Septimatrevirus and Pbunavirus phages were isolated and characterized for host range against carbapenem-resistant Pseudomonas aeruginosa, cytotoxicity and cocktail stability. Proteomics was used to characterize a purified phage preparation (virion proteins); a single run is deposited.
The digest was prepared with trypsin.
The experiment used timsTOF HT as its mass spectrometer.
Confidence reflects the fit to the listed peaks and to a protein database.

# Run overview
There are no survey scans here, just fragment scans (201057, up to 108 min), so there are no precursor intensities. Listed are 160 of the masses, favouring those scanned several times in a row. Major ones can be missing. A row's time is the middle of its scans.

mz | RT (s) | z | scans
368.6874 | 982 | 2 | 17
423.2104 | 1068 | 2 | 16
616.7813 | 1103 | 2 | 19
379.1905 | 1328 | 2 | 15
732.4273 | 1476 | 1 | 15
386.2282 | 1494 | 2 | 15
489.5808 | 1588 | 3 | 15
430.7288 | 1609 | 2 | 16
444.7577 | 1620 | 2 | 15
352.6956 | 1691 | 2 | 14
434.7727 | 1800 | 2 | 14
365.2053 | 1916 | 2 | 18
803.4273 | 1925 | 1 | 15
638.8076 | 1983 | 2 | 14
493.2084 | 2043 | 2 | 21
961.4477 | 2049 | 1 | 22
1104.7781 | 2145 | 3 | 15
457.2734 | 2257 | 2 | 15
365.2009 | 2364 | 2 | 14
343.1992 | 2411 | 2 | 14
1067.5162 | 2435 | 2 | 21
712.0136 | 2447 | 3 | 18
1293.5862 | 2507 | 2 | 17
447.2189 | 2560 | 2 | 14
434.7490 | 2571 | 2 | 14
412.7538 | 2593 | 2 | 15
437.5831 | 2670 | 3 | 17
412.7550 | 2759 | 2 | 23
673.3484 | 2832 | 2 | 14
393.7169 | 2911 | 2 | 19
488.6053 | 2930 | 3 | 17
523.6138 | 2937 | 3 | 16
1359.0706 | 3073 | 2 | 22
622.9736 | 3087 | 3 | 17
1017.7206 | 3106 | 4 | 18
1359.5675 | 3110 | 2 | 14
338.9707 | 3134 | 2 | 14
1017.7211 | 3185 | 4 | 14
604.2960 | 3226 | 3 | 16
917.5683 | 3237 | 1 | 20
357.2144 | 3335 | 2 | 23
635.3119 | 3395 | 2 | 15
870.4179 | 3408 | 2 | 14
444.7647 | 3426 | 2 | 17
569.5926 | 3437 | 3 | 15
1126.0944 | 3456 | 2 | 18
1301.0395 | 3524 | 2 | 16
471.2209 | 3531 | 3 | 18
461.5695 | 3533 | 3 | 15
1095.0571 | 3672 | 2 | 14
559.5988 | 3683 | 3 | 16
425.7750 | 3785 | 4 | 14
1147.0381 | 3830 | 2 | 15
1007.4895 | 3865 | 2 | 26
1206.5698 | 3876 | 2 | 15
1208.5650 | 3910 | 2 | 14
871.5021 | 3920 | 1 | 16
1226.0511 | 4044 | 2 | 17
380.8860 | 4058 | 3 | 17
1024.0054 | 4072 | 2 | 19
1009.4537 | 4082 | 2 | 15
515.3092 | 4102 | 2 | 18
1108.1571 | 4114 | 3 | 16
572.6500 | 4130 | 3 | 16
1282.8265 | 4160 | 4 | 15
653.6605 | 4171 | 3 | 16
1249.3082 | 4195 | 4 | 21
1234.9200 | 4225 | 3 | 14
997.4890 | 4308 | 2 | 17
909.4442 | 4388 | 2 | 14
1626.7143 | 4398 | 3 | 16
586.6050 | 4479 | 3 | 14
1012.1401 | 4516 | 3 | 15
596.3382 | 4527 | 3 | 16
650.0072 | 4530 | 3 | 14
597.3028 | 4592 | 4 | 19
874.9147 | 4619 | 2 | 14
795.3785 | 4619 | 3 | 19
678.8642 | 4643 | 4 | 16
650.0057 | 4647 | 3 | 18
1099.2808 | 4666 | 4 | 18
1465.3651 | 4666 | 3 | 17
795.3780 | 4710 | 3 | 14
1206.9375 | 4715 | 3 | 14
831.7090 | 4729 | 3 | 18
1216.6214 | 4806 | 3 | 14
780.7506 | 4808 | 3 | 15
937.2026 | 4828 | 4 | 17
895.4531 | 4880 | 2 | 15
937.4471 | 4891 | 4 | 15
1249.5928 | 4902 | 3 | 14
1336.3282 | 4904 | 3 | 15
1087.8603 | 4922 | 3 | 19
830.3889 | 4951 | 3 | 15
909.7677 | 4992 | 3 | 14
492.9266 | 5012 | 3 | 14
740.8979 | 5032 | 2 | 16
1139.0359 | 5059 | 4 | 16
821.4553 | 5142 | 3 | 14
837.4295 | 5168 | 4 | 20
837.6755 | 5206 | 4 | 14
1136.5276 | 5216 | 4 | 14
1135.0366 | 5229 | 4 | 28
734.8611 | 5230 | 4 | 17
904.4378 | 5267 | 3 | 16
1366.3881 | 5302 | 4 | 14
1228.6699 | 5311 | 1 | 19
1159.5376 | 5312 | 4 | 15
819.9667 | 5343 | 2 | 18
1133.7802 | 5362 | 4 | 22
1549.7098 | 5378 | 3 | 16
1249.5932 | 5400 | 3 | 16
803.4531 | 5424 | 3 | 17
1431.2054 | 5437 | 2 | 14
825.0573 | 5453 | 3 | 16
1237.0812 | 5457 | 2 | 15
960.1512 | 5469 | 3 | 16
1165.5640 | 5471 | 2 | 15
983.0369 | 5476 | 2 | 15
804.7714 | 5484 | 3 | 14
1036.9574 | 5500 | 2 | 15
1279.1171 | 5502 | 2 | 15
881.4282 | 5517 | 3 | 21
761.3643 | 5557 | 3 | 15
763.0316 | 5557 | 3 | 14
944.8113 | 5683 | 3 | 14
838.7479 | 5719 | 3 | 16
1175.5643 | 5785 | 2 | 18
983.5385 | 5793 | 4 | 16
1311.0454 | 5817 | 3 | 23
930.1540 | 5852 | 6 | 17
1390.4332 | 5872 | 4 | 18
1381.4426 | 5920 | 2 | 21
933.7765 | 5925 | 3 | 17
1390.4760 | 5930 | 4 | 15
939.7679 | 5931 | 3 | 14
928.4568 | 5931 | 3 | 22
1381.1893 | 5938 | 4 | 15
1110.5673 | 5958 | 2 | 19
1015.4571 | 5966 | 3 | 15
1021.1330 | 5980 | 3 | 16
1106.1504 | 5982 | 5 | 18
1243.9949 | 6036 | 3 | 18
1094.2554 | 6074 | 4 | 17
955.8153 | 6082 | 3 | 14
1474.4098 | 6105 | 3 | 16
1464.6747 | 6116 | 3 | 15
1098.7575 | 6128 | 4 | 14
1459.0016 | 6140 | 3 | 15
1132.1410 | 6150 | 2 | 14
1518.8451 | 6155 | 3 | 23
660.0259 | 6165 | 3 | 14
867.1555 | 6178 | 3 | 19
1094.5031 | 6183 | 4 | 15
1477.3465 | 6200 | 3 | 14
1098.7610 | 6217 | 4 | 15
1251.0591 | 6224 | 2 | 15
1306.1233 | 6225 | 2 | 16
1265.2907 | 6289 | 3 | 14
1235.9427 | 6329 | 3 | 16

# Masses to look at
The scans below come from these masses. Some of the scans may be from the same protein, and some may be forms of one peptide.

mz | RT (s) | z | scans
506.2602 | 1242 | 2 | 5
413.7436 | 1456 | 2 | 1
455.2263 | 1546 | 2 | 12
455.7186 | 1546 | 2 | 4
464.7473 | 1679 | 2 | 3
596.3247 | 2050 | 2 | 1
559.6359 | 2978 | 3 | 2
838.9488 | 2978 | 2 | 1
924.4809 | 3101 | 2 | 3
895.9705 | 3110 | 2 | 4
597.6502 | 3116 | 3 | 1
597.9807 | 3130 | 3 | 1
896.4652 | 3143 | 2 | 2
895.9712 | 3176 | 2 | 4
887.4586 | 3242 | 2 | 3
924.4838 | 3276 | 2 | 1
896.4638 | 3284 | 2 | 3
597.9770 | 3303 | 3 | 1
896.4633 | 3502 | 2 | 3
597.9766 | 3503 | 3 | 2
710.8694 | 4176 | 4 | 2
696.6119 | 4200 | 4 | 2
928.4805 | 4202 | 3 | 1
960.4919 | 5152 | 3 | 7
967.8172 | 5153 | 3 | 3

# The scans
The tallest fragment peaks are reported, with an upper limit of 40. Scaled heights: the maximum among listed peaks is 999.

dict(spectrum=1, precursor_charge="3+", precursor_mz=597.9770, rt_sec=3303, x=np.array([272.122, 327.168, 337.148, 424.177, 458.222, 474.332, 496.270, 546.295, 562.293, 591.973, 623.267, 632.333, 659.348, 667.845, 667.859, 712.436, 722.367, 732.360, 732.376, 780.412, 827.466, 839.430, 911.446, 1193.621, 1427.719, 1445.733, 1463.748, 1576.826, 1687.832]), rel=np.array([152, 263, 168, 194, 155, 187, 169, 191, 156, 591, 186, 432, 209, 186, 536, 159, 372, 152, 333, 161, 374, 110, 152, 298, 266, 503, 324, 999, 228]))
Peaks accounted for:
ion	m/z
b4	458.22
y4	474.33
y9++	546.30
prec-H2O+++	591.97
y11++	632.33
y12-NH3++	659.35
y12++	667.85
y6	712.44
y13++	732.38
y14-NH3++	780.41
y7	827.47
y15++	839.43
y13-H2O	1445.73
y13	1463.75
y14	1576.83
Sequence: NTLEAATTYN[+0.9840]HTLITK (0.99)
From: Minor capsid protein (A0A6M4B9U3, Pseudomonas phage Epa15)

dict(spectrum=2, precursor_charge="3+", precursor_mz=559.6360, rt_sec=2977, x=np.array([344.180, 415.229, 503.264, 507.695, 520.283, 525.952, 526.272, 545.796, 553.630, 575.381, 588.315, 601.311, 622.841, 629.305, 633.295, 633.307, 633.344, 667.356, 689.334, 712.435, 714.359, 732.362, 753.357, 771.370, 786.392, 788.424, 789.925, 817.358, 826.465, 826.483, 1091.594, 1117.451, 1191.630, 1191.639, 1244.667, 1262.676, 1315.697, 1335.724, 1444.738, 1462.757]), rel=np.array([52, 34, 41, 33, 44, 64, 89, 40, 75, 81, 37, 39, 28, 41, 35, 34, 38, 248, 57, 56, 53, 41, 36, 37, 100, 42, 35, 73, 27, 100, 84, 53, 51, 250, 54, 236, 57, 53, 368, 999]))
Peaks accounted for:
ion	m/z
b3	344.18
y14+++	525.95
y9++	545.80
prec-H2O+++	553.63
y5	575.38
y11-H2O++	622.84
y12++	667.36
y6	712.44
y14++	788.42
y7	826.48
y10	1191.64
y11-H2O	1244.67
y11	1262.68
y12-H2O	1315.70
y13-H2O	1444.74
y13	1462.76
Sequence: TLEAATTYNHTLITK (0.99)
From: Minor capsid protein (A0A6M4B9U3, Pseudomonas phage Epa15)

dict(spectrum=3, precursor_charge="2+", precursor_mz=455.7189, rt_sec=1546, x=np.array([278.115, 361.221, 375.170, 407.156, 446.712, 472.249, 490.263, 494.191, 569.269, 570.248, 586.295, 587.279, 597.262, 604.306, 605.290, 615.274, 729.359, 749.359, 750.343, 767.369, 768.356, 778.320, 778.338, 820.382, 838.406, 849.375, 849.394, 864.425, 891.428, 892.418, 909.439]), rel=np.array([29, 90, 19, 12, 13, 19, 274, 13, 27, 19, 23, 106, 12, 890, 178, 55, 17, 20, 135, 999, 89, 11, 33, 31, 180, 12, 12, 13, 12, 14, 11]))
Peaks accounted for: no ion series assigned
Sequence: none found

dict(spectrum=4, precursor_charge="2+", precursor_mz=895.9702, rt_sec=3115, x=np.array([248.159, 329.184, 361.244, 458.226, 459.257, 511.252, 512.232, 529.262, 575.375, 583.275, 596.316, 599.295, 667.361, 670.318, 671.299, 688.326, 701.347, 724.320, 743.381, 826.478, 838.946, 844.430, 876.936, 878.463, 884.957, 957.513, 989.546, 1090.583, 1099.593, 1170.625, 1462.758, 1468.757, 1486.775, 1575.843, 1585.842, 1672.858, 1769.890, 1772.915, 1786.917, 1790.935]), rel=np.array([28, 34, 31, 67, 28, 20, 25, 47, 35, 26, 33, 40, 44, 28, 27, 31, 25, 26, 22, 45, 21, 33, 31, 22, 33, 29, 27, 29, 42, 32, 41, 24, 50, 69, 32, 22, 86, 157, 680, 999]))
Compared with scan 1, this peptide measures about 0.98 Da lighter. Recurring here: scan 1's b4. Moved by the same mass, divided by the ion's charge: that scan's y7 to 826.48, y12++ to 667.36, y13 to 1462.76, y14 to 1575.84, y15++ to 838.95.
Peaks accounted for:
ion	m/z
y2	248.16
b3	329.18
y3	361.24
b4	458.23
b5-H2O	511.25
b5-NH3	512.23
b5	529.26
y5	575.38
b6-NH3	583.28
y10++	596.32
y12++	667.36
b7	701.35
y7	826.48
y15++	838.95
y8	989.55
y9	1090.58
y13	1462.76
y14	1575.84
prec	1790.94
Sequence: NTLEAATTYNHTLITK (0.99)
From: Minor capsid protein (A0A6M4B9U3, Pseudomonas phage Epa15)

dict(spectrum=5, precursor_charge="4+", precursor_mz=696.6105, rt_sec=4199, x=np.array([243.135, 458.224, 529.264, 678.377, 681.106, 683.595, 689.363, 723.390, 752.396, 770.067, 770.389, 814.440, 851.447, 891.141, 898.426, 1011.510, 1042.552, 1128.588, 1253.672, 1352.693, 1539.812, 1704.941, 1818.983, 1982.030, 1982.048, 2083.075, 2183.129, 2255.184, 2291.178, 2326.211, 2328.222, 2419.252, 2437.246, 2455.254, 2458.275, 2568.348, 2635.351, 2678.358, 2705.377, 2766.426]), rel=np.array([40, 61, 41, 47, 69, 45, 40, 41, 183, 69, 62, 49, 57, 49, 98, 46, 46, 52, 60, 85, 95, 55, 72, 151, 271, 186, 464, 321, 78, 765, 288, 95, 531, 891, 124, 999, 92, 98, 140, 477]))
Relative to scan 4, this peptide measures about 992.49 Da heavier. The peaks in common include scan 4's b4 and b5. Shifted by that mass: scan 4's y7 to 1818.98 (y15 here), y8 to 1982.03 (y16 here), y9 to 2083.08 (y17 here), y13 to 2455.25 (y21 here), y14 to 2568.35 (y22 here).
Peaks accounted for:
ion	m/z
internal LE	243.14
b4	458.22
b5	529.26
y19+++	752.40
y7	898.43
y8	1011.51
y14	1704.94
y15	1818.98
y16	1982.03
y17	2083.08
y19	2255.18
y20	2326.21
y21-H2O	2437.25
y21	2455.25
y22	2568.35
Sequence: NTLEAATTYNHTLITKIQEEVHEK (0.90)
From: Minor capsid protein (A0A6M4B9U3, Pseudomonas phage Epa15)

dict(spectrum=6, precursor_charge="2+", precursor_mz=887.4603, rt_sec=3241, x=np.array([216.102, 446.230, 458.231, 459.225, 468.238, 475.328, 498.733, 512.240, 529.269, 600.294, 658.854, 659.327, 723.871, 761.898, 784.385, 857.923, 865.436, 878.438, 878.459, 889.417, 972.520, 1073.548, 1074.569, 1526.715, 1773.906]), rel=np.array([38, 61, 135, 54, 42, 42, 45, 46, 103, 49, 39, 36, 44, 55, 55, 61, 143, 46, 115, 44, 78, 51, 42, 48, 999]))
Peaks accounted for:
ion	m/z
b2	216.10
b4	458.23
b5-NH3	512.24
b5	529.27
b6	600.29
y12++	658.85
b8-H2O	784.39
prec-H2O++	878.46
y8	972.52
y9	1073.55
Sequence: NTLEAATTYN[-17.0265]HTLITK (0.35)
From: Minor capsid protein (A0A6M4B9U3, Pseudomonas phage Epa15), if the peptide is right

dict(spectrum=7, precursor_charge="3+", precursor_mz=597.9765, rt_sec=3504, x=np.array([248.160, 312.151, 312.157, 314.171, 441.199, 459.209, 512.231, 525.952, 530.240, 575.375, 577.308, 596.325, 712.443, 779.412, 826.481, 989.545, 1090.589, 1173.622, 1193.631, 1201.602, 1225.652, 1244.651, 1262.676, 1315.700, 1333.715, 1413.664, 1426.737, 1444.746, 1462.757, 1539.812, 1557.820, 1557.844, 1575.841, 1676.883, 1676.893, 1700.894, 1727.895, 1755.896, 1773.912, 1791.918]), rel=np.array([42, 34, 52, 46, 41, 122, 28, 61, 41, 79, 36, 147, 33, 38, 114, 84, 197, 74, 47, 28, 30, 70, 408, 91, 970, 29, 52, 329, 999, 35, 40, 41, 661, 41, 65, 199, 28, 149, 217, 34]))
Compared with scan 4, this peptide measures about 0.98 Da heavier. The peaks in common include that scan's y2, y5, y7, y8, y9, y10++, y13 and y14. Shifted by that mass: that scan's b4 to 459.21, b5 to 530.24.
Peaks accounted for:
ion	m/z
y2	248.16
b3-H2O	312.16
internal LEA	314.17
b4-H2O	441.20
b4	459.21
b5-H2O	512.23
y14+++	525.95
b5	530.24
y5	575.38
y10++	596.33
y6	712.44
y14-H2O++	779.41
y7	826.48
y8	989.55
y9	1090.59
y10-H2O	1173.62
y11	1262.68
y12-H2O	1315.70
y12	1333.72
b13-H2O	1413.66
y13-H2O	1444.75
y13	1462.76
y14-H2O	1557.82
y14	1575.84
y15	1676.88
prec	1791.92
Sequence: N[+0.9840]TLEAATTYNHTLITK (0.98)
From: Minor capsid protein (A0A6M4B9U3, Pseudomonas phage Epa15)

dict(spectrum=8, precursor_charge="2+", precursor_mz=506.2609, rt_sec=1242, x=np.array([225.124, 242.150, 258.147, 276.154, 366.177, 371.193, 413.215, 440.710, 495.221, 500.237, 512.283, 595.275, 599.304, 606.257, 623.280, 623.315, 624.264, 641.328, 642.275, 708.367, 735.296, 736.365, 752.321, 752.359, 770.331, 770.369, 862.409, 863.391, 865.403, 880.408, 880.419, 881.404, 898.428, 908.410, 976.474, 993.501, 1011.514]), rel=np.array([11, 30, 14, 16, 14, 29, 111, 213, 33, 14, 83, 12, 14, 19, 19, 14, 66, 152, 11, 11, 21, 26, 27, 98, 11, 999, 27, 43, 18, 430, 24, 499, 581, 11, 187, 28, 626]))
Peaks accounted for:
ion	m/z
b2-NH3	225.12
b2	242.15
y2-H2O	258.15
y2	276.15
internal EVH	366.18
b3	371.19
y3	413.22
y7-H2O++	440.71
internal EEVH	495.22
b4	500.24
y4	512.28
b5	599.30
y5-H2O	623.32
y5	641.33
a6	708.37
b6	736.37
y6-H2O	752.36
y6	770.37
b7	865.40
y7-H2O	880.42
y7-NH3	881.40
y7	898.43
prec	1011.51
Sequence: IQEEVHEK (0.99)
From: Minor capsid protein (A0A6M4B9U3, Pseudomonas phage Epa15)

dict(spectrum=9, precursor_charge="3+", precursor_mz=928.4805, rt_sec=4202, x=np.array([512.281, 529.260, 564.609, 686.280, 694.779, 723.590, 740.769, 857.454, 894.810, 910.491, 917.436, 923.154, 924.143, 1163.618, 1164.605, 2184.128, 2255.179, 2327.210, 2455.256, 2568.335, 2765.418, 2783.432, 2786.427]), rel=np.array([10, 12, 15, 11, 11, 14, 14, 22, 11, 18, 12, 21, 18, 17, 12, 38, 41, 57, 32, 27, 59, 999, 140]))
Same neutral mass as scan 5, in a different charge state and at about the same time. Recurring here: that scan's b5, y19, y21 and y22.
Peaks accounted for:
ion	m/z
y4	512.28
b5	529.26
y20++	1163.62
y18	2184.13
y19	2255.18
y21	2455.26
y22	2568.34
prec	2783.43
Sequence: NTLEAATTYNHTLITKIQEEVHEK (0.90)
From: Minor capsid protein (A0A6M4B9U3, Pseudomonas phage Epa15)

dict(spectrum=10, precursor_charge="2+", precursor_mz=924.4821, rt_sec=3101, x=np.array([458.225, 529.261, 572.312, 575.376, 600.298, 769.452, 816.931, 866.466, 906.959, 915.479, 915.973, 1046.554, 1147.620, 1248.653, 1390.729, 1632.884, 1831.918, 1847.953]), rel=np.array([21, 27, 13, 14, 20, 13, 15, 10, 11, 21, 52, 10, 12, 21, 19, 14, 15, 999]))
Relative to scan 4, this peptide measures about 57.02 Da heavier. Recurring here: that scan's b4, b5 and y5. Moved by the same mass: scan 4's y8 to 1046.55, y9 to 1147.62.
Peaks accounted for:
ion	m/z
b4	458.23
b5	529.26
y5	575.38
b6	600.30
y6	769.45
y14++	816.93
y7-NH3	866.47
prec-H2O++	915.48
prec-NH3++	915.97
y8	1046.55
y9	1147.62
y10	1248.65
y12	1390.73
prec	1847.95
Sequence: NTLEAATTYNH[+57.0215]TLITK (0.90)
From: Minor capsid protein (A0A6M4B9U3, Pseudomonas phage Epa15)

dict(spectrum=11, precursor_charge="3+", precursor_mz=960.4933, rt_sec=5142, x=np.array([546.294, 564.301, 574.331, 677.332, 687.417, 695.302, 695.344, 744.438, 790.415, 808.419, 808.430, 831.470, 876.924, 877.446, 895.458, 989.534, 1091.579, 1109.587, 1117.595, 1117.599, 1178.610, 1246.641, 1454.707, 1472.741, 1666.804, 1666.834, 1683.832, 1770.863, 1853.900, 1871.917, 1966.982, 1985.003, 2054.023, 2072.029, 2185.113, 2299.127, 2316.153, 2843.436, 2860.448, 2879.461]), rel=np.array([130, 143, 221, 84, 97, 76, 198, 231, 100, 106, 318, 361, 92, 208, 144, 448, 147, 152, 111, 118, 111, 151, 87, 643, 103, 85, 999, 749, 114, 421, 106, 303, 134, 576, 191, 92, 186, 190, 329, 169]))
Peaks accounted for:
ion	m/z
b5-H2O	546.29
b5	564.30
y5	574.33
b6-H2O	677.33
y6	687.42
internal PNPEEQ	695.30
b6	695.34
y7	744.44
b7-H2O	790.42
b7	808.43
y8	831.47
y17-H2O++	876.92
b8-H2O	877.45
b8	895.46
y10	989.53
b10-H2O	1091.58
b10	1109.59
y11	1117.60
b11-H2O	1178.61
y12	1246.64
y14	1472.74
y16-NH3	1666.80
y16	1683.83
y17	1770.86
y18-H2O	1853.90
y18	1871.92
y19-H2O	1966.98
y19	1985.00
y20-H2O	2054.02
y20	2072.03
y21	2185.11
y22-NH3	2299.13
y22	2316.15
prec	2879.46
Sequence: IYTSVMLSLTSPNPEEQGTSGITNALR (0.99)
From: Minor capsid protein (A0A6M4B9U3, Pseudomonas phage Epa15)

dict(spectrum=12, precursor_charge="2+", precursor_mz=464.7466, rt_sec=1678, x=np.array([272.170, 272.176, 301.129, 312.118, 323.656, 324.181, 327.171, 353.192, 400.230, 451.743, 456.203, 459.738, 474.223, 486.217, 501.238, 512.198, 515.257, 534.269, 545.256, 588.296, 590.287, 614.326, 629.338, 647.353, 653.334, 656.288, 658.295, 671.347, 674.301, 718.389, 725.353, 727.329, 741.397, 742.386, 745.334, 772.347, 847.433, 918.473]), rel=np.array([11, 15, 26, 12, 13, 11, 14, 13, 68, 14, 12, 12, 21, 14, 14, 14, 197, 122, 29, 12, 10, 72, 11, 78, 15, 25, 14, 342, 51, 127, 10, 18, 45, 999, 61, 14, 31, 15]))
Peaks accounted for:
ion	m/z
y2	272.17
y6-H2O++	327.17
y3	400.23
y4	515.26
y5	614.33
y6-H2O	653.33
y6	671.35
y7-NH3	725.35
y7	742.39
Sequence: SVAGVDQPR (0.99)
From: Minor capsid protein (A0A6M4B9U3, Pseudomonas phage Epa15)

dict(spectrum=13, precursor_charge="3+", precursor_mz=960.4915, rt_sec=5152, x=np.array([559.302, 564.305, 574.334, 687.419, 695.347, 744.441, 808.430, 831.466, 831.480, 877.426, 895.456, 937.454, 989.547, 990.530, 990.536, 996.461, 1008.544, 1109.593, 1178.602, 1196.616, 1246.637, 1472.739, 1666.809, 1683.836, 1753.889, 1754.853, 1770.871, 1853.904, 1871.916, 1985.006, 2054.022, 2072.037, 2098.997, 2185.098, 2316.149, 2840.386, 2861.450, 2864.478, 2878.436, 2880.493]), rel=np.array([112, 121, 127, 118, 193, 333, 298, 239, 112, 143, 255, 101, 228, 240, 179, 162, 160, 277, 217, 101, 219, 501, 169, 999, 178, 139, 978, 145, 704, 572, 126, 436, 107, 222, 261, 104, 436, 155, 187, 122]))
The same precursor as scan 11 and at about the same time. Recurring here: scan 11's y14, y16, y17, y18, y19, y20, y21 and y22.
Peaks accounted for:
ion	m/z
y11++	559.30
b5	564.31
y5	574.33
y6	687.42
b6	695.35
y7	744.44
b7	808.43
y8	831.47
y17-NH3++	877.43
b8	895.46
y10	989.55
b9-H2O	990.53
b9	1008.54
b10	1109.59
b11-H2O	1178.60
b11	1196.62
y12	1246.64
y14	1472.74
y16-NH3	1666.81
y16	1683.84
y17	1770.87
y18-H2O	1853.90
y18	1871.92
y19	1985.01
y20-H2O	2054.02
y20	2072.04
y21	2185.10
y22	2316.15
Sequence: IYTSVMLSLTSPNPEEQGTSGITNALR (0.99)
From: Minor capsid protein (A0A6M4B9U3, Pseudomonas phage Epa15)

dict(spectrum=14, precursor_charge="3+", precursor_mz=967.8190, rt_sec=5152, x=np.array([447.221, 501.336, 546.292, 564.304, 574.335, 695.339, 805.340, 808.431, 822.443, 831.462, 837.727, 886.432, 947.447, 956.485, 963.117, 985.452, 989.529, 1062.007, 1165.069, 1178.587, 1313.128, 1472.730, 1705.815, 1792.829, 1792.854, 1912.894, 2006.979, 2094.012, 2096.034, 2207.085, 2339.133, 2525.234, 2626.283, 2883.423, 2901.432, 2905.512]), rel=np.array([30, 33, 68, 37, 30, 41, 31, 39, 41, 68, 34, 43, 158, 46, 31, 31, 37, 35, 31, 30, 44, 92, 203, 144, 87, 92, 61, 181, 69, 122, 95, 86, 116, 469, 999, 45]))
Peaks accounted for:
ion	m/z
b4-H2O	447.22
b5-H2O	546.29
b5	564.30
y5	574.34
b6	695.34
b7	808.43
y8	831.46
y18++	947.45
y10	989.53
y25++	1313.13
y16	1705.82
y17	1792.85
b17	1912.89
y19	2006.98
y20	2094.01
y21	2207.09
b24-H2O	2525.23
prec	2901.43
Sequence: IYTSVMLSLTSPNPEEQGTSGITNALR plus a sodium ion in place of a proton (+21.982 Da), site not determined (0.40)
From: Minor capsid protein (A0A6M4B9U3, Pseudomonas phage Epa15), if the peptide is right

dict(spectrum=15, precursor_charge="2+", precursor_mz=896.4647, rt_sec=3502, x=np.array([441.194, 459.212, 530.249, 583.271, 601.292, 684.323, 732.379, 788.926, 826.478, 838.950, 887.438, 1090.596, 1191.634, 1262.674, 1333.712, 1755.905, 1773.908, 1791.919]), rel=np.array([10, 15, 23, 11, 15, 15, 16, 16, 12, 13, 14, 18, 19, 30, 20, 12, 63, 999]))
Same neutral mass as scan 7, at another charge and at about the same time. Recurring here: that scan's b4, b5, y7, y9, y11 and y12.
Peaks accounted for:
ion	m/z
b4-H2O	441.19
b4	459.21
b5	530.25
b6-H2O	583.27
b6	601.29
b7-H2O	684.32
y7	826.48
y15++	838.95
prec-H2O++	887.44
y9	1090.60
y10	1191.63
y11	1262.67
y12	1333.71
prec	1791.92
Sequence: N[+0.9840]TLEAATTYNHTLITK (0.85)
From: Minor capsid protein (A0A6M4B9U3, Pseudomonas phage Epa15)

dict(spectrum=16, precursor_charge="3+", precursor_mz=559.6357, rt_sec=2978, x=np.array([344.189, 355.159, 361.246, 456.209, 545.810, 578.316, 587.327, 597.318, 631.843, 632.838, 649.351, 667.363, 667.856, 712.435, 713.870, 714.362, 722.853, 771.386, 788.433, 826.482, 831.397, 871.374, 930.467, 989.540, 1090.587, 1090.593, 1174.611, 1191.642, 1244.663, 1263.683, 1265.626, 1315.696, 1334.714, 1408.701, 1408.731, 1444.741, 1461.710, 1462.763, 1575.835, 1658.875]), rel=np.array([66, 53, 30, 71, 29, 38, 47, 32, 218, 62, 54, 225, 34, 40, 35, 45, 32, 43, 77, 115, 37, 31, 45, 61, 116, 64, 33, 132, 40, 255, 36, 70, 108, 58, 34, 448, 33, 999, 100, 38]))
The same precursor as scan 2 and at about the same time. Shared peaks include that scan's y6, y7, y10, y12++, y13 and y14++.
Peaks accounted for:
ion	m/z
y3	361.25
y10-H2O++	587.33
y11++	631.84
y12++	667.36
y6	712.44
y14++	788.43
y7	826.48
y8	989.54
y9	1090.59
y10-NH3	1174.61
y10	1191.64
y11-H2O	1244.66
y12-H2O	1315.70
y13-H2O	1444.74
y13	1462.76
y14	1575.84
Sequence: TLEAATTYNHTLITK (0.99)
From: Minor capsid protein (A0A6M4B9U3, Pseudomonas phage Epa15)

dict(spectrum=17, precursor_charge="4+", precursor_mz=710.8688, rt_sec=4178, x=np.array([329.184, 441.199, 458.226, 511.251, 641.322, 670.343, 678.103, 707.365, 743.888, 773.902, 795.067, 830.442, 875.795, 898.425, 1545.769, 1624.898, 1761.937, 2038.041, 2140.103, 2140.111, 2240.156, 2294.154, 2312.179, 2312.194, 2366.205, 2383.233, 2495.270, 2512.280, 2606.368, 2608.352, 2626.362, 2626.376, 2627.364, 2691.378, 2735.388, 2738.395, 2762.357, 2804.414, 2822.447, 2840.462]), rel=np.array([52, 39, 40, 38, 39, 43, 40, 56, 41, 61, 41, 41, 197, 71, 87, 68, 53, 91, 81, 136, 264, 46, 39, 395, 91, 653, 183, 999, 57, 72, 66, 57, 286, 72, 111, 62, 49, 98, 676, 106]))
Peaks accounted for:
ion	m/z
b3	329.18
b4-NH3	441.20
b4	458.23
b5-H2O	511.25
y5	641.32
y20+++	795.07
y22+++	875.80
y7	898.43
y13	1624.90
y14	1761.94
y17	2140.10
y19-H2O	2294.15
b20-NH3	2312.18
y19	2312.19
y20-NH3	2366.21
y20	2383.23
y21-NH3	2495.27
y21	2512.28
y22-NH3	2608.35
prec	2840.46
Sequence: NTLEAATTYNHTLITK[+57.0215]IQEEVHEK (0.35)
From: Minor capsid protein (A0A6M4B9U3, Pseudomonas phage Epa15), if the peptide is right

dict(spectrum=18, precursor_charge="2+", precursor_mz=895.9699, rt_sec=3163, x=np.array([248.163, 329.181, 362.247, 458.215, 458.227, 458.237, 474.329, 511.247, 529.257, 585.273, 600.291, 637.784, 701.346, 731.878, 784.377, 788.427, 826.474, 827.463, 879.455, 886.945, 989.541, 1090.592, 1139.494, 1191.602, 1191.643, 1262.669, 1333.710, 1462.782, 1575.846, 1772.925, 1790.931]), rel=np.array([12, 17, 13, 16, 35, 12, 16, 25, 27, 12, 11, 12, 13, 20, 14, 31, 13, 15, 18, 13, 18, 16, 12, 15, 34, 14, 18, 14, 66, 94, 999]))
The same precursor as scan 4. Shared peaks include that scan's b5, b7, y2, y7, y8, y9, y13 and y14.
Peaks accounted for:
ion	m/z
y2	248.16
b3	329.18
b4	458.23
y4	474.33
b5-H2O	511.25
b5	529.26
b6	600.29
b7	701.35
y13++	731.88
b8-H2O	784.38
y14++	788.43
y7	826.47
prec-H2O++	886.95
y8	989.54
y9	1090.59
y10	1191.64
y11	1262.67
y12	1333.71
y13	1462.78
y14	1575.85
prec	1790.93
Sequence: NTLEAATTYNHTLITK (0.99)
From: Minor capsid protein (A0A6M4B9U3, Pseudomonas phage Epa15)

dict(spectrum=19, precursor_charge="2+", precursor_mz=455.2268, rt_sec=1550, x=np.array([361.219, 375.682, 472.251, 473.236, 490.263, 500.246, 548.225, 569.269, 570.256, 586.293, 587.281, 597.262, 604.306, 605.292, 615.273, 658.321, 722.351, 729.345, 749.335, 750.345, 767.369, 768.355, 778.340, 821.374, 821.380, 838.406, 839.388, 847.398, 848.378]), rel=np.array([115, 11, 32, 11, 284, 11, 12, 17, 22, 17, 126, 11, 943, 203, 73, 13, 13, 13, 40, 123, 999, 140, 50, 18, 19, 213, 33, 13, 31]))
Peaks accounted for:
ion	m/z
y3	361.22
y4-H2O	472.25
y4-NH3	473.24
y4	490.26
y5-H2O	586.29
y5-NH3	587.28
y5	604.31
y6-NH3	750.35
y6	767.37
y7-NH3	821.38
y7	838.41
Sequence: AAYNESVR (0.99)
From: Minor capsid protein (A0A6M4B9U3, Pseudomonas phage Epa15)

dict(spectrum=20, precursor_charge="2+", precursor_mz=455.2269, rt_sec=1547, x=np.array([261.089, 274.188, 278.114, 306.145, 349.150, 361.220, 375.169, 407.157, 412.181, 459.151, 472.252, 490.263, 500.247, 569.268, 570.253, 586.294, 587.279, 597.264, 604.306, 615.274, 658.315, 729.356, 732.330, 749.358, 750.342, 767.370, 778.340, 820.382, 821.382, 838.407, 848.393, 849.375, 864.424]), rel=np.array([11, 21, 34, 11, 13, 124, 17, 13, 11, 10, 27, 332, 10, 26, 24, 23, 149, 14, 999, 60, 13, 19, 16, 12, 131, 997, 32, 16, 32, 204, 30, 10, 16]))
The same precursor as scan 19 and at about the same time. Shared peaks include scan 19's y3, y4, y5, y6 and y7.
Peaks accounted for:
ion	m/z
y2	274.19
internal YN	278.11
b3	306.15
internal AYN	349.15
y3	361.22
internal YNE	407.16
y4-H2O	472.25
y4	490.26
y5-H2O	586.29
y5-NH3	587.28
y5	604.31
y6-H2O	749.36
y6-NH3	750.34
y6	767.37
y7-NH3	821.38
y7	838.41
Sequence: AAYNESVR (0.99)
From: Minor capsid protein (A0A6M4B9U3, Pseudomonas phage Epa15)

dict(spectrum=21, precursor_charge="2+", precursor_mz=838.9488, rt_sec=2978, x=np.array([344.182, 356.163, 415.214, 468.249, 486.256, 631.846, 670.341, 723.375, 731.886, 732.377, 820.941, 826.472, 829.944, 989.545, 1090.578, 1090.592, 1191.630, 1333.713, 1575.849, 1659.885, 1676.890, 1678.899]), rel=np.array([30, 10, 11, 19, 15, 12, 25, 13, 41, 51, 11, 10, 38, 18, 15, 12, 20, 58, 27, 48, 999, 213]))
Same neutral mass as scan 16, in a different charge state and at about the same time. Recurring here: that scan's y7, y8, y9, y10, y11++ and y14.
Peaks accounted for:
ion	m/z
b3	344.18
b4	415.21
b5-H2O	468.25
b5	486.26
y11++	631.85
b7-H2O	670.34
y13-NH3++	723.38
y13++	731.89
y7	826.47
prec-H2O++	829.94
y8	989.55
y9	1090.59
y10	1191.63
y12	1333.71
y14	1575.85
prec	1676.89
Sequence: TLEAATTYNHTLITK (0.99)
From: Minor capsid protein (A0A6M4B9U3, Pseudomonas phage Epa15)

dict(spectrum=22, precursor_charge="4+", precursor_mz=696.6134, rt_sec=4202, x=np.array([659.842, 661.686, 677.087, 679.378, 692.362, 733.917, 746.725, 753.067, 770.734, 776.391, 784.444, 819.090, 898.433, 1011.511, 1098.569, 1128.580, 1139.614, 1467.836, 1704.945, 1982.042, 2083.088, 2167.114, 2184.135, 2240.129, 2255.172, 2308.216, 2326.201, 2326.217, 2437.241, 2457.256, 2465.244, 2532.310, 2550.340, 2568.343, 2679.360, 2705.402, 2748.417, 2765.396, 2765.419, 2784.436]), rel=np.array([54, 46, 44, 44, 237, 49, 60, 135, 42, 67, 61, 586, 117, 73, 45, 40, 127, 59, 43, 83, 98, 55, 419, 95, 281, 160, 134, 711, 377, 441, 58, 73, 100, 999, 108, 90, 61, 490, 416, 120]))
The same neutral mass as scan 9, at another charge and at about the same time. Shared peaks include that scan's y18, y19 and y22.
Peaks accounted for:
ion	m/z
prec-NH3++++	692.36
y12++	733.92
y13++	784.44
y21+++	819.09
y7	898.43
y8	1011.51
y9	1139.61
y14	1704.95
y16	1982.04
y17	2083.09
y18-NH3	2167.11
y18	2184.14
y19	2255.17
y20-H2O	2308.22
y20	2326.20
y21-H2O	2437.24
y22-H2O	2550.34
y22	2568.34
Sequence: NTLEAATTYNHTLITKIQEEVHEK (0.99)
From: Minor capsid protein (A0A6M4B9U3, Pseudomonas phage Epa15)

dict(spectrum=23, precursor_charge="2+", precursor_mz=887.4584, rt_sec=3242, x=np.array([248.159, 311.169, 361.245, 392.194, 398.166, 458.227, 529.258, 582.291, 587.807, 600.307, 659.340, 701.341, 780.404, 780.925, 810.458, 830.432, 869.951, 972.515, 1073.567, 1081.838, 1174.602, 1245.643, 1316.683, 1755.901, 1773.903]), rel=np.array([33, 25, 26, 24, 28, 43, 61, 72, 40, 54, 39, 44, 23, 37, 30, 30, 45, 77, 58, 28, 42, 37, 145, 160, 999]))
Compared with scan 18, the neutral mass is about 17.02 Da lighter. The peaks in common include scan 18's b4, b5, b7 and y2. Shifted by that mass: that scan's y8 to 972.52, y9 to 1073.57, y10 to 1174.60, y11 to 1245.64, y12 to 1316.68.
Peaks accounted for:
ion	m/z
y2	248.16
b3-H2O	311.17
y3	361.25
b4	458.23
b5	529.26
b6-H2O	582.29
y10++	587.81
b6	600.31
b7	701.34
y15++	830.43
y8	972.52
y9	1073.57
y10	1174.60
y11	1245.64
y12	1316.68
prec	1773.90
Sequence: NTLEAATTYN[-17.0265]HTLITK (0.70)
From: Minor capsid protein (A0A6M4B9U3, Pseudomonas phage Epa15), if the peptide is right

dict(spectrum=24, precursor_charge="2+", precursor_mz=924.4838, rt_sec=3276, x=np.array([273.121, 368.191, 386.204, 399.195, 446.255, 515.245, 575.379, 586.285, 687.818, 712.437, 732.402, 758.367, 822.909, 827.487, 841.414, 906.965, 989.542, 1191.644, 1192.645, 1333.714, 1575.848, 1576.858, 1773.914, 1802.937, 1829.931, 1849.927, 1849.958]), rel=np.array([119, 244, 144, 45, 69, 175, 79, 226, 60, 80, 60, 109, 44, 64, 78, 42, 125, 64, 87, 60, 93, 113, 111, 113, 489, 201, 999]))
Against scan 4, this peptide measures about 57.03 Da heavier. Recurring here: that scan's y5, y8 and y14. Shifted by that mass: that scan's b3 to 386.20, b4 to 515.25, b5 to 586.29, b7 to 758.37.
Peaks accounted for:
ion	m/z
b2	273.12
b3-H2O	368.19
b3	386.20
b4	515.25
y5	575.38
b5	586.29
b12++	687.82
y6	712.44
b7	758.37
b8-H2O	841.41
y8	989.54
y10	1191.64
y10 M+1	1192.65
y12	1333.71
y14	1575.85
y14 M+1	1576.86
Sequence: [+57.0215]-NTLEAATTYNHTLITK (0.75)
From: Minor capsid protein (A0A6M4B9U3, Pseudomonas phage Epa15), if the peptide is right

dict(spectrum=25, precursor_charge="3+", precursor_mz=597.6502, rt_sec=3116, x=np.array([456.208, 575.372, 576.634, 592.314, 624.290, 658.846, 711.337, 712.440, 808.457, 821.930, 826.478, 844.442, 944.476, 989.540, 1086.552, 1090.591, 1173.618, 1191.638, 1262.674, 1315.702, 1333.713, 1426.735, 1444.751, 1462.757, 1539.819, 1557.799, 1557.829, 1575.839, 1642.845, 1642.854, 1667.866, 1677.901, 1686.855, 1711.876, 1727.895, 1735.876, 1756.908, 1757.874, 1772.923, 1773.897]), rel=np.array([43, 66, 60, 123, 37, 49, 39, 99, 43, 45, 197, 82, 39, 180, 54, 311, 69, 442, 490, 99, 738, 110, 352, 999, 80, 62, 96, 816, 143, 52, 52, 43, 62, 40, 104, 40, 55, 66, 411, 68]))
Same neutral mass as scan 4, in a different charge state and at about the same time. Shared peaks include scan 4's y5, y7, y8, y9, y13 and y14.
Peaks accounted for:
ion	m/z
y5	575.37
y12-NH3++	658.85
y6	712.44
y7	826.48
y8	989.54
y9	1090.59
y10-H2O	1173.62
y10	1191.64
y11	1262.67
y12-H2O	1315.70
y12	1333.71
y13-H2O	1444.75
y13	1462.76
y14-H2O	1557.83
y14	1575.84
Sequence: NTLEAATTYNHTLITK (0.99)
From: Minor capsid protein (A0A6M4B9U3, Pseudomonas phage Epa15)

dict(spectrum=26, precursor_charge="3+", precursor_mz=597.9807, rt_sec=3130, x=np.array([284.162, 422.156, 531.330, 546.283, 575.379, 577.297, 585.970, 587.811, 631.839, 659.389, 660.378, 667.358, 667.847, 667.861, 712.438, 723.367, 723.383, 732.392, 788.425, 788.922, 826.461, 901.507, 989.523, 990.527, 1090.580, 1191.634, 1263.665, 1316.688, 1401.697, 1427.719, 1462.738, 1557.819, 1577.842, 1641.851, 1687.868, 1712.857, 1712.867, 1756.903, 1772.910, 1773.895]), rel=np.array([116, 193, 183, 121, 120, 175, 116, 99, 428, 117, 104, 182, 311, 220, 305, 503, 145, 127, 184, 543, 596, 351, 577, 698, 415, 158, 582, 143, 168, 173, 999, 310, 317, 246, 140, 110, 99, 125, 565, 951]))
Peaks accounted for:
ion	m/z
y5	575.38
y10-NH3++	587.81
y11++	631.84
y12++	667.36
y12++ M+1	667.86
y6	712.44
y13-NH3++	723.37
y14++	788.43
y14++ M+1	788.92
y8	989.52
y8 M+1	990.53
y9	1090.58
y10	1191.63
y12-NH3	1316.69
y13	1462.74
y14-H2O	1557.82
Sequence: NTLEAATTYNHTLITK via the M+1 peak (0.75); alternatively N[+0.9840]TLEAATTYNHTLITK (0.25)
From: Minor capsid protein (A0A6M4B9U3, Pseudomonas phage Epa15)

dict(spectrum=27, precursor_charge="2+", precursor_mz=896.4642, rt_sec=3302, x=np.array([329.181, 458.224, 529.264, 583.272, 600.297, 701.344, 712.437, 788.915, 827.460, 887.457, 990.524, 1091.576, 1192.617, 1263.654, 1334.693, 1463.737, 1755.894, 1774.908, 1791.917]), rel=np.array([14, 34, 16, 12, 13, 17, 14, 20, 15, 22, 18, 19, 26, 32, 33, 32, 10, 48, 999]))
The same neutral mass as scan 1, at another charge and at about the same time. Shared peaks include that scan's b4, y6, y7 and y13.
Peaks accounted for:
ion	m/z
b3	329.18
b4	458.22
b5	529.26
b6-NH3	583.27
b6	600.30
b7	701.34
y6	712.44
y14++	788.92
y7	827.46
prec-H2O++	887.46
y8	990.52
y9	1091.58
y10	1192.62
y11	1263.65
y12	1334.69
y13	1463.74
prec	1791.92
Sequence: NTLEAATTYN[+0.9840]HTLITK (0.98)
From: Minor capsid protein (A0A6M4B9U3, Pseudomonas phage Epa15)

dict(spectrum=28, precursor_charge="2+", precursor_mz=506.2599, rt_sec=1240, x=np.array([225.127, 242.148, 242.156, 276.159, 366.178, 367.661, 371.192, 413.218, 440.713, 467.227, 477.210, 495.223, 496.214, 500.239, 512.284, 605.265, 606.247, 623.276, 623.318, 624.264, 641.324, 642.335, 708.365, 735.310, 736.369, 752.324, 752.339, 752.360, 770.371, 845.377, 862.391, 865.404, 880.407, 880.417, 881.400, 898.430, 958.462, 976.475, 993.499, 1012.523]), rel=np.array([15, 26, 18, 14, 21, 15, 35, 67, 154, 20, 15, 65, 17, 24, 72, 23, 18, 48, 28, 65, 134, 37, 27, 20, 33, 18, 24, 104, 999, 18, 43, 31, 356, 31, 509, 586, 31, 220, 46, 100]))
Same precursor as scan 8 and at about the same time. The peaks in common include scan 8's b6, b7, y2, y3, y4, y5, y6 and y7.
Peaks accounted for:
ion	m/z
b2-NH3	225.13
b2	242.15
y2	276.16
internal EVH	366.18
b3	371.19
y3	413.22
y7-H2O++	440.71
internal EEVH	495.22
b4	500.24
y4	512.28
y5-H2O	623.32
y5	641.32
a6	708.37
b6	736.37
y6-H2O	752.36
y6	770.37
b7	865.40
y7-H2O	880.42
y7-NH3	881.40
y7	898.43
Sequence: IQEEVHEK (0.99)
From: Minor capsid protein (A0A6M4B9U3, Pseudomonas phage Epa15)

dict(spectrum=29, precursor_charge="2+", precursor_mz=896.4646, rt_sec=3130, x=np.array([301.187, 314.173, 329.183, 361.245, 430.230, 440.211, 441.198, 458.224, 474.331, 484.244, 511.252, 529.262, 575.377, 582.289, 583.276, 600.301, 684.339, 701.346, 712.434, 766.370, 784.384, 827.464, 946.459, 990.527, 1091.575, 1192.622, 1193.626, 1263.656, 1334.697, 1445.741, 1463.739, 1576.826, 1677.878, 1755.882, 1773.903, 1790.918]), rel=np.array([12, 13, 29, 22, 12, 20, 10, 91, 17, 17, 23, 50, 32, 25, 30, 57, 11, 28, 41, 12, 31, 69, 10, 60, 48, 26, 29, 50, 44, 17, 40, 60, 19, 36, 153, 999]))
The same precursor as scan 27, but 3 min earlier. The peaks in common include scan 27's y6, y7, y8, y9, y10, y11, y12 and y13.
Peaks accounted for:
ion	m/z
a3	301.19
internal LEA	314.17
b3	329.18
y3	361.25
a4	430.23
b4-H2O	440.21
b4-NH3	441.20
b4	458.22
y4	474.33
b5-H2O	511.25
b5	529.26
y5	575.38
b6-H2O	582.29
b6-NH3	583.28
b6	600.30
b7	701.35
y6	712.43
b8-H2O	784.38
y7	827.46
y8	990.53
y9	1091.58
y10	1192.62
y10 M+1	1193.63
y11	1263.66
y12	1334.70
y13-H2O	1445.74
y13	1463.74
y14	1576.83
y15	1677.88
Sequence: NTLEAATTYN[+0.9840]HTLITK (0.99)
From: Minor capsid protein (A0A6M4B9U3, Pseudomonas phage Epa15)

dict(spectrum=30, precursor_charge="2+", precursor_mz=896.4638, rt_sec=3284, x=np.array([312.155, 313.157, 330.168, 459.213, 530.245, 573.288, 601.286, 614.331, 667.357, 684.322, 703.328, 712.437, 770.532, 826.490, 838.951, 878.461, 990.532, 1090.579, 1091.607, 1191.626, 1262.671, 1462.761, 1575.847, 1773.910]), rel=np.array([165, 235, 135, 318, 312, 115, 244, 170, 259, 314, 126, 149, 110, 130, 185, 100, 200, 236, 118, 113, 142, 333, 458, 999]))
Same precursor as scan 15, but 4 min earlier. Shared peaks include that scan's b4, b5, b6, y7, y9, y10, y11 and y15++.
Peaks accounted for:
ion	m/z
b3-H2O	312.16
b3	330.17
b4	459.21
b5	530.25
a6	573.29
b6	601.29
y12++	667.36
b7-H2O	684.32
y6	712.44
y7	826.49
y15++	838.95
y9	1090.58
y10	1191.63
y11	1262.67
y13	1462.76
y14	1575.85
Sequence: N[+0.9840]TLEAATTYNHTLITK (0.99)
From: Minor capsid protein (A0A6M4B9U3, Pseudomonas phage Epa15)

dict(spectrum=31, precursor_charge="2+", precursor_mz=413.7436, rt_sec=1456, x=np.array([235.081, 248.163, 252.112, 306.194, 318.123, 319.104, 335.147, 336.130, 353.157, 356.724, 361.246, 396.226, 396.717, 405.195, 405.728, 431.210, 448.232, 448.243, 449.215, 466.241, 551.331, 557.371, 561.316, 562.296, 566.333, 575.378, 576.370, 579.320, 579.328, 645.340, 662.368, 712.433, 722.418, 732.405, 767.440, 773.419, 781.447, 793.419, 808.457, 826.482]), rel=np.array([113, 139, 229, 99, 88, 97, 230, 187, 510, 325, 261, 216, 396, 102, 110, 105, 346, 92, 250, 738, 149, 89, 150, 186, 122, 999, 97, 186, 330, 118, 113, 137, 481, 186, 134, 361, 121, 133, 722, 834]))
Compared with scan 4, this peptide measures about 964.45 Da lighter. Recurring here: that scan's y2, y3 and y5. Moved by the same mass, divided by the ion's charge: that scan's y15++ to 356.72 (y6++ here).
Peaks accounted for:
ion	m/z
b2-NH3	235.08
y2	248.16
b2	252.11
b3-H2O	335.15
b3-NH3	336.13
b3	353.16
y6++	356.72
y3	361.25
b4-H2O	448.23
b4-NH3	449.22
b4	466.24
a5	551.33
y5-H2O	557.37
b5-H2O	561.32
b5-NH3	562.30
y5	575.38
b5	579.33
b6-H2O	662.37
y6	712.43
prec	826.48
Sequence: NHTLITK (0.95)
From: Minor capsid protein (A0A6M4B9U3, Pseudomonas phage Epa15)

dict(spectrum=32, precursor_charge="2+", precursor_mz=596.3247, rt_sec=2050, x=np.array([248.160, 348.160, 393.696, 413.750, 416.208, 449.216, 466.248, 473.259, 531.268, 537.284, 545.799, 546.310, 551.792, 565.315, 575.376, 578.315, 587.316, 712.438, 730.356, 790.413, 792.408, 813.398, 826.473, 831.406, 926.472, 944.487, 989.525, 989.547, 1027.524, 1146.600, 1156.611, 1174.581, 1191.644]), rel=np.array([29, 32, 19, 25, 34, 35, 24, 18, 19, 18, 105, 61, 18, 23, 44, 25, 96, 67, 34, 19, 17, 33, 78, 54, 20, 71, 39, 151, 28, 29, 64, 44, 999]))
Against scan 31, this peptide measures about 365.16 Da heavier. Shared peaks include that scan's y2, y5 and y6. Shifted by that mass: scan 31's b4 to 831.41 (b7 here), b5 to 944.49 (b8 here).
Peaks accounted for:
ion	m/z
y2	248.16
b3-H2O	348.16
y7++	413.75
b7++	416.21
y9-NH3++	537.28
y9++	545.80
y5	575.38
prec-H2O++	587.32
y6	712.44
b7-H2O	813.40
y7	826.47
b7	831.41
b8-H2O	926.47
b8	944.49
y8	989.55
b9-H2O	1027.52
prec	1191.64
Sequence: TTYNHTLITK (0.99)
From: Minor capsid protein (A0A6M4B9U3, Pseudomonas phage Epa15)

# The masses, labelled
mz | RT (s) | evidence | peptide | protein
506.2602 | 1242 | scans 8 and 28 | IQEEVHEK | Minor capsid protein (A0A6M4B9U3)
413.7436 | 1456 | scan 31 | NHTLITK | Minor capsid protein (A0A6M4B9U3)
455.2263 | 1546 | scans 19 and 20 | AAYNESVR | Minor capsid protein (A0A6M4B9U3)
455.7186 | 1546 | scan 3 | not assigned | -
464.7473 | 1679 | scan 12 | SVAGVDQPR | Minor capsid protein (A0A6M4B9U3)
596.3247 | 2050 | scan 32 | TTYNHTLITK | Minor capsid protein (A0A6M4B9U3)
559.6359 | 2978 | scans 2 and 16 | TLEAATTYNHTLITK | Minor capsid protein (A0A6M4B9U3)
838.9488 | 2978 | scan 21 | TLEAATTYNHTLITK | Minor capsid protein (A0A6M4B9U3)
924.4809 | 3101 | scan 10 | NTLEAATTYNH[+57.0215]TLITK | Minor capsid protein (A0A6M4B9U3)
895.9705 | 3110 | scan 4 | NTLEAATTYNHTLITK | Minor capsid protein (A0A6M4B9U3)
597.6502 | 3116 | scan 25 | NTLEAATTYNHTLITK | Minor capsid protein (A0A6M4B9U3)
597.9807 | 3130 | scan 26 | NTLEAATTYNHTLITK via the M+1 peak (uncertain) | Minor capsid protein (A0A6M4B9U3)
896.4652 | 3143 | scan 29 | NTLEAATTYN[+0.9840]HTLITK | Minor capsid protein (A0A6M4B9U3)
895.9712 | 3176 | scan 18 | NTLEAATTYNHTLITK | Minor capsid protein (A0A6M4B9U3)
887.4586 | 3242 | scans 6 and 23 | NTLEAATTYN[-17.0265]HTLITK (uncertain) | Minor capsid protein (A0A6M4B9U3), if the peptide is right
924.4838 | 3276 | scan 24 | [+57.0215]-NTLEAATTYNHTLITK (uncertain) | Minor capsid protein (A0A6M4B9U3), if the peptide is right
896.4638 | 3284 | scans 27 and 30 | N[+0.9840]TLEAATTYNHTLITK | Minor capsid protein (A0A6M4B9U3)
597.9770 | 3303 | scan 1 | NTLEAATTYN[+0.9840]HTLITK | Minor capsid protein (A0A6M4B9U3)
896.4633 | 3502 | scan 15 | N[+0.9840]TLEAATTYNHTLITK | Minor capsid protein (A0A6M4B9U3)
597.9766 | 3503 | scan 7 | N[+0.9840]TLEAATTYNHTLITK | Minor capsid protein (A0A6M4B9U3)
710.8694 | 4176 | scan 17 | NTLEAATTYNHTLITK[+57.0215]IQEEVHEK (only a guess) | Minor capsid protein (A0A6M4B9U3), if the peptide is right
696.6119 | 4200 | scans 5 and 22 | NTLEAATTYNHTLITKIQEEVHEK | Minor capsid protein (A0A6M4B9U3)
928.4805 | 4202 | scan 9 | NTLEAATTYNHTLITKIQEEVHEK | Minor capsid protein (A0A6M4B9U3)
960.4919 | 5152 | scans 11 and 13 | IYTSVMLSLTSPNPEEQGTSGITNALR | Minor capsid protein (A0A6M4B9U3)
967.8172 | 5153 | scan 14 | IYTSVMLSLTSPNPEEQGTSGITNALR with a sodium ion in place of a proton (+21.982 Da) (unlocalised) (only a guess) | Minor capsid protein (A0A6M4B9U3), if the peptide is right

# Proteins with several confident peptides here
- Scans 1, 2, 4, 5, 7, 8, 9, 10, 11, 12, 13, 15, 16, 18, 19, 20, 21, 22, 25, 26, 27, 28, 29, 30, 31 and 32: 9 peptides of Minor capsid protein (A0A6M4B9U3, Pseudomonas phage Epa15). These scans cover residues 118-185 of its 278 residues. Scans 6, 14, 17, 23 and 24 may belong here too.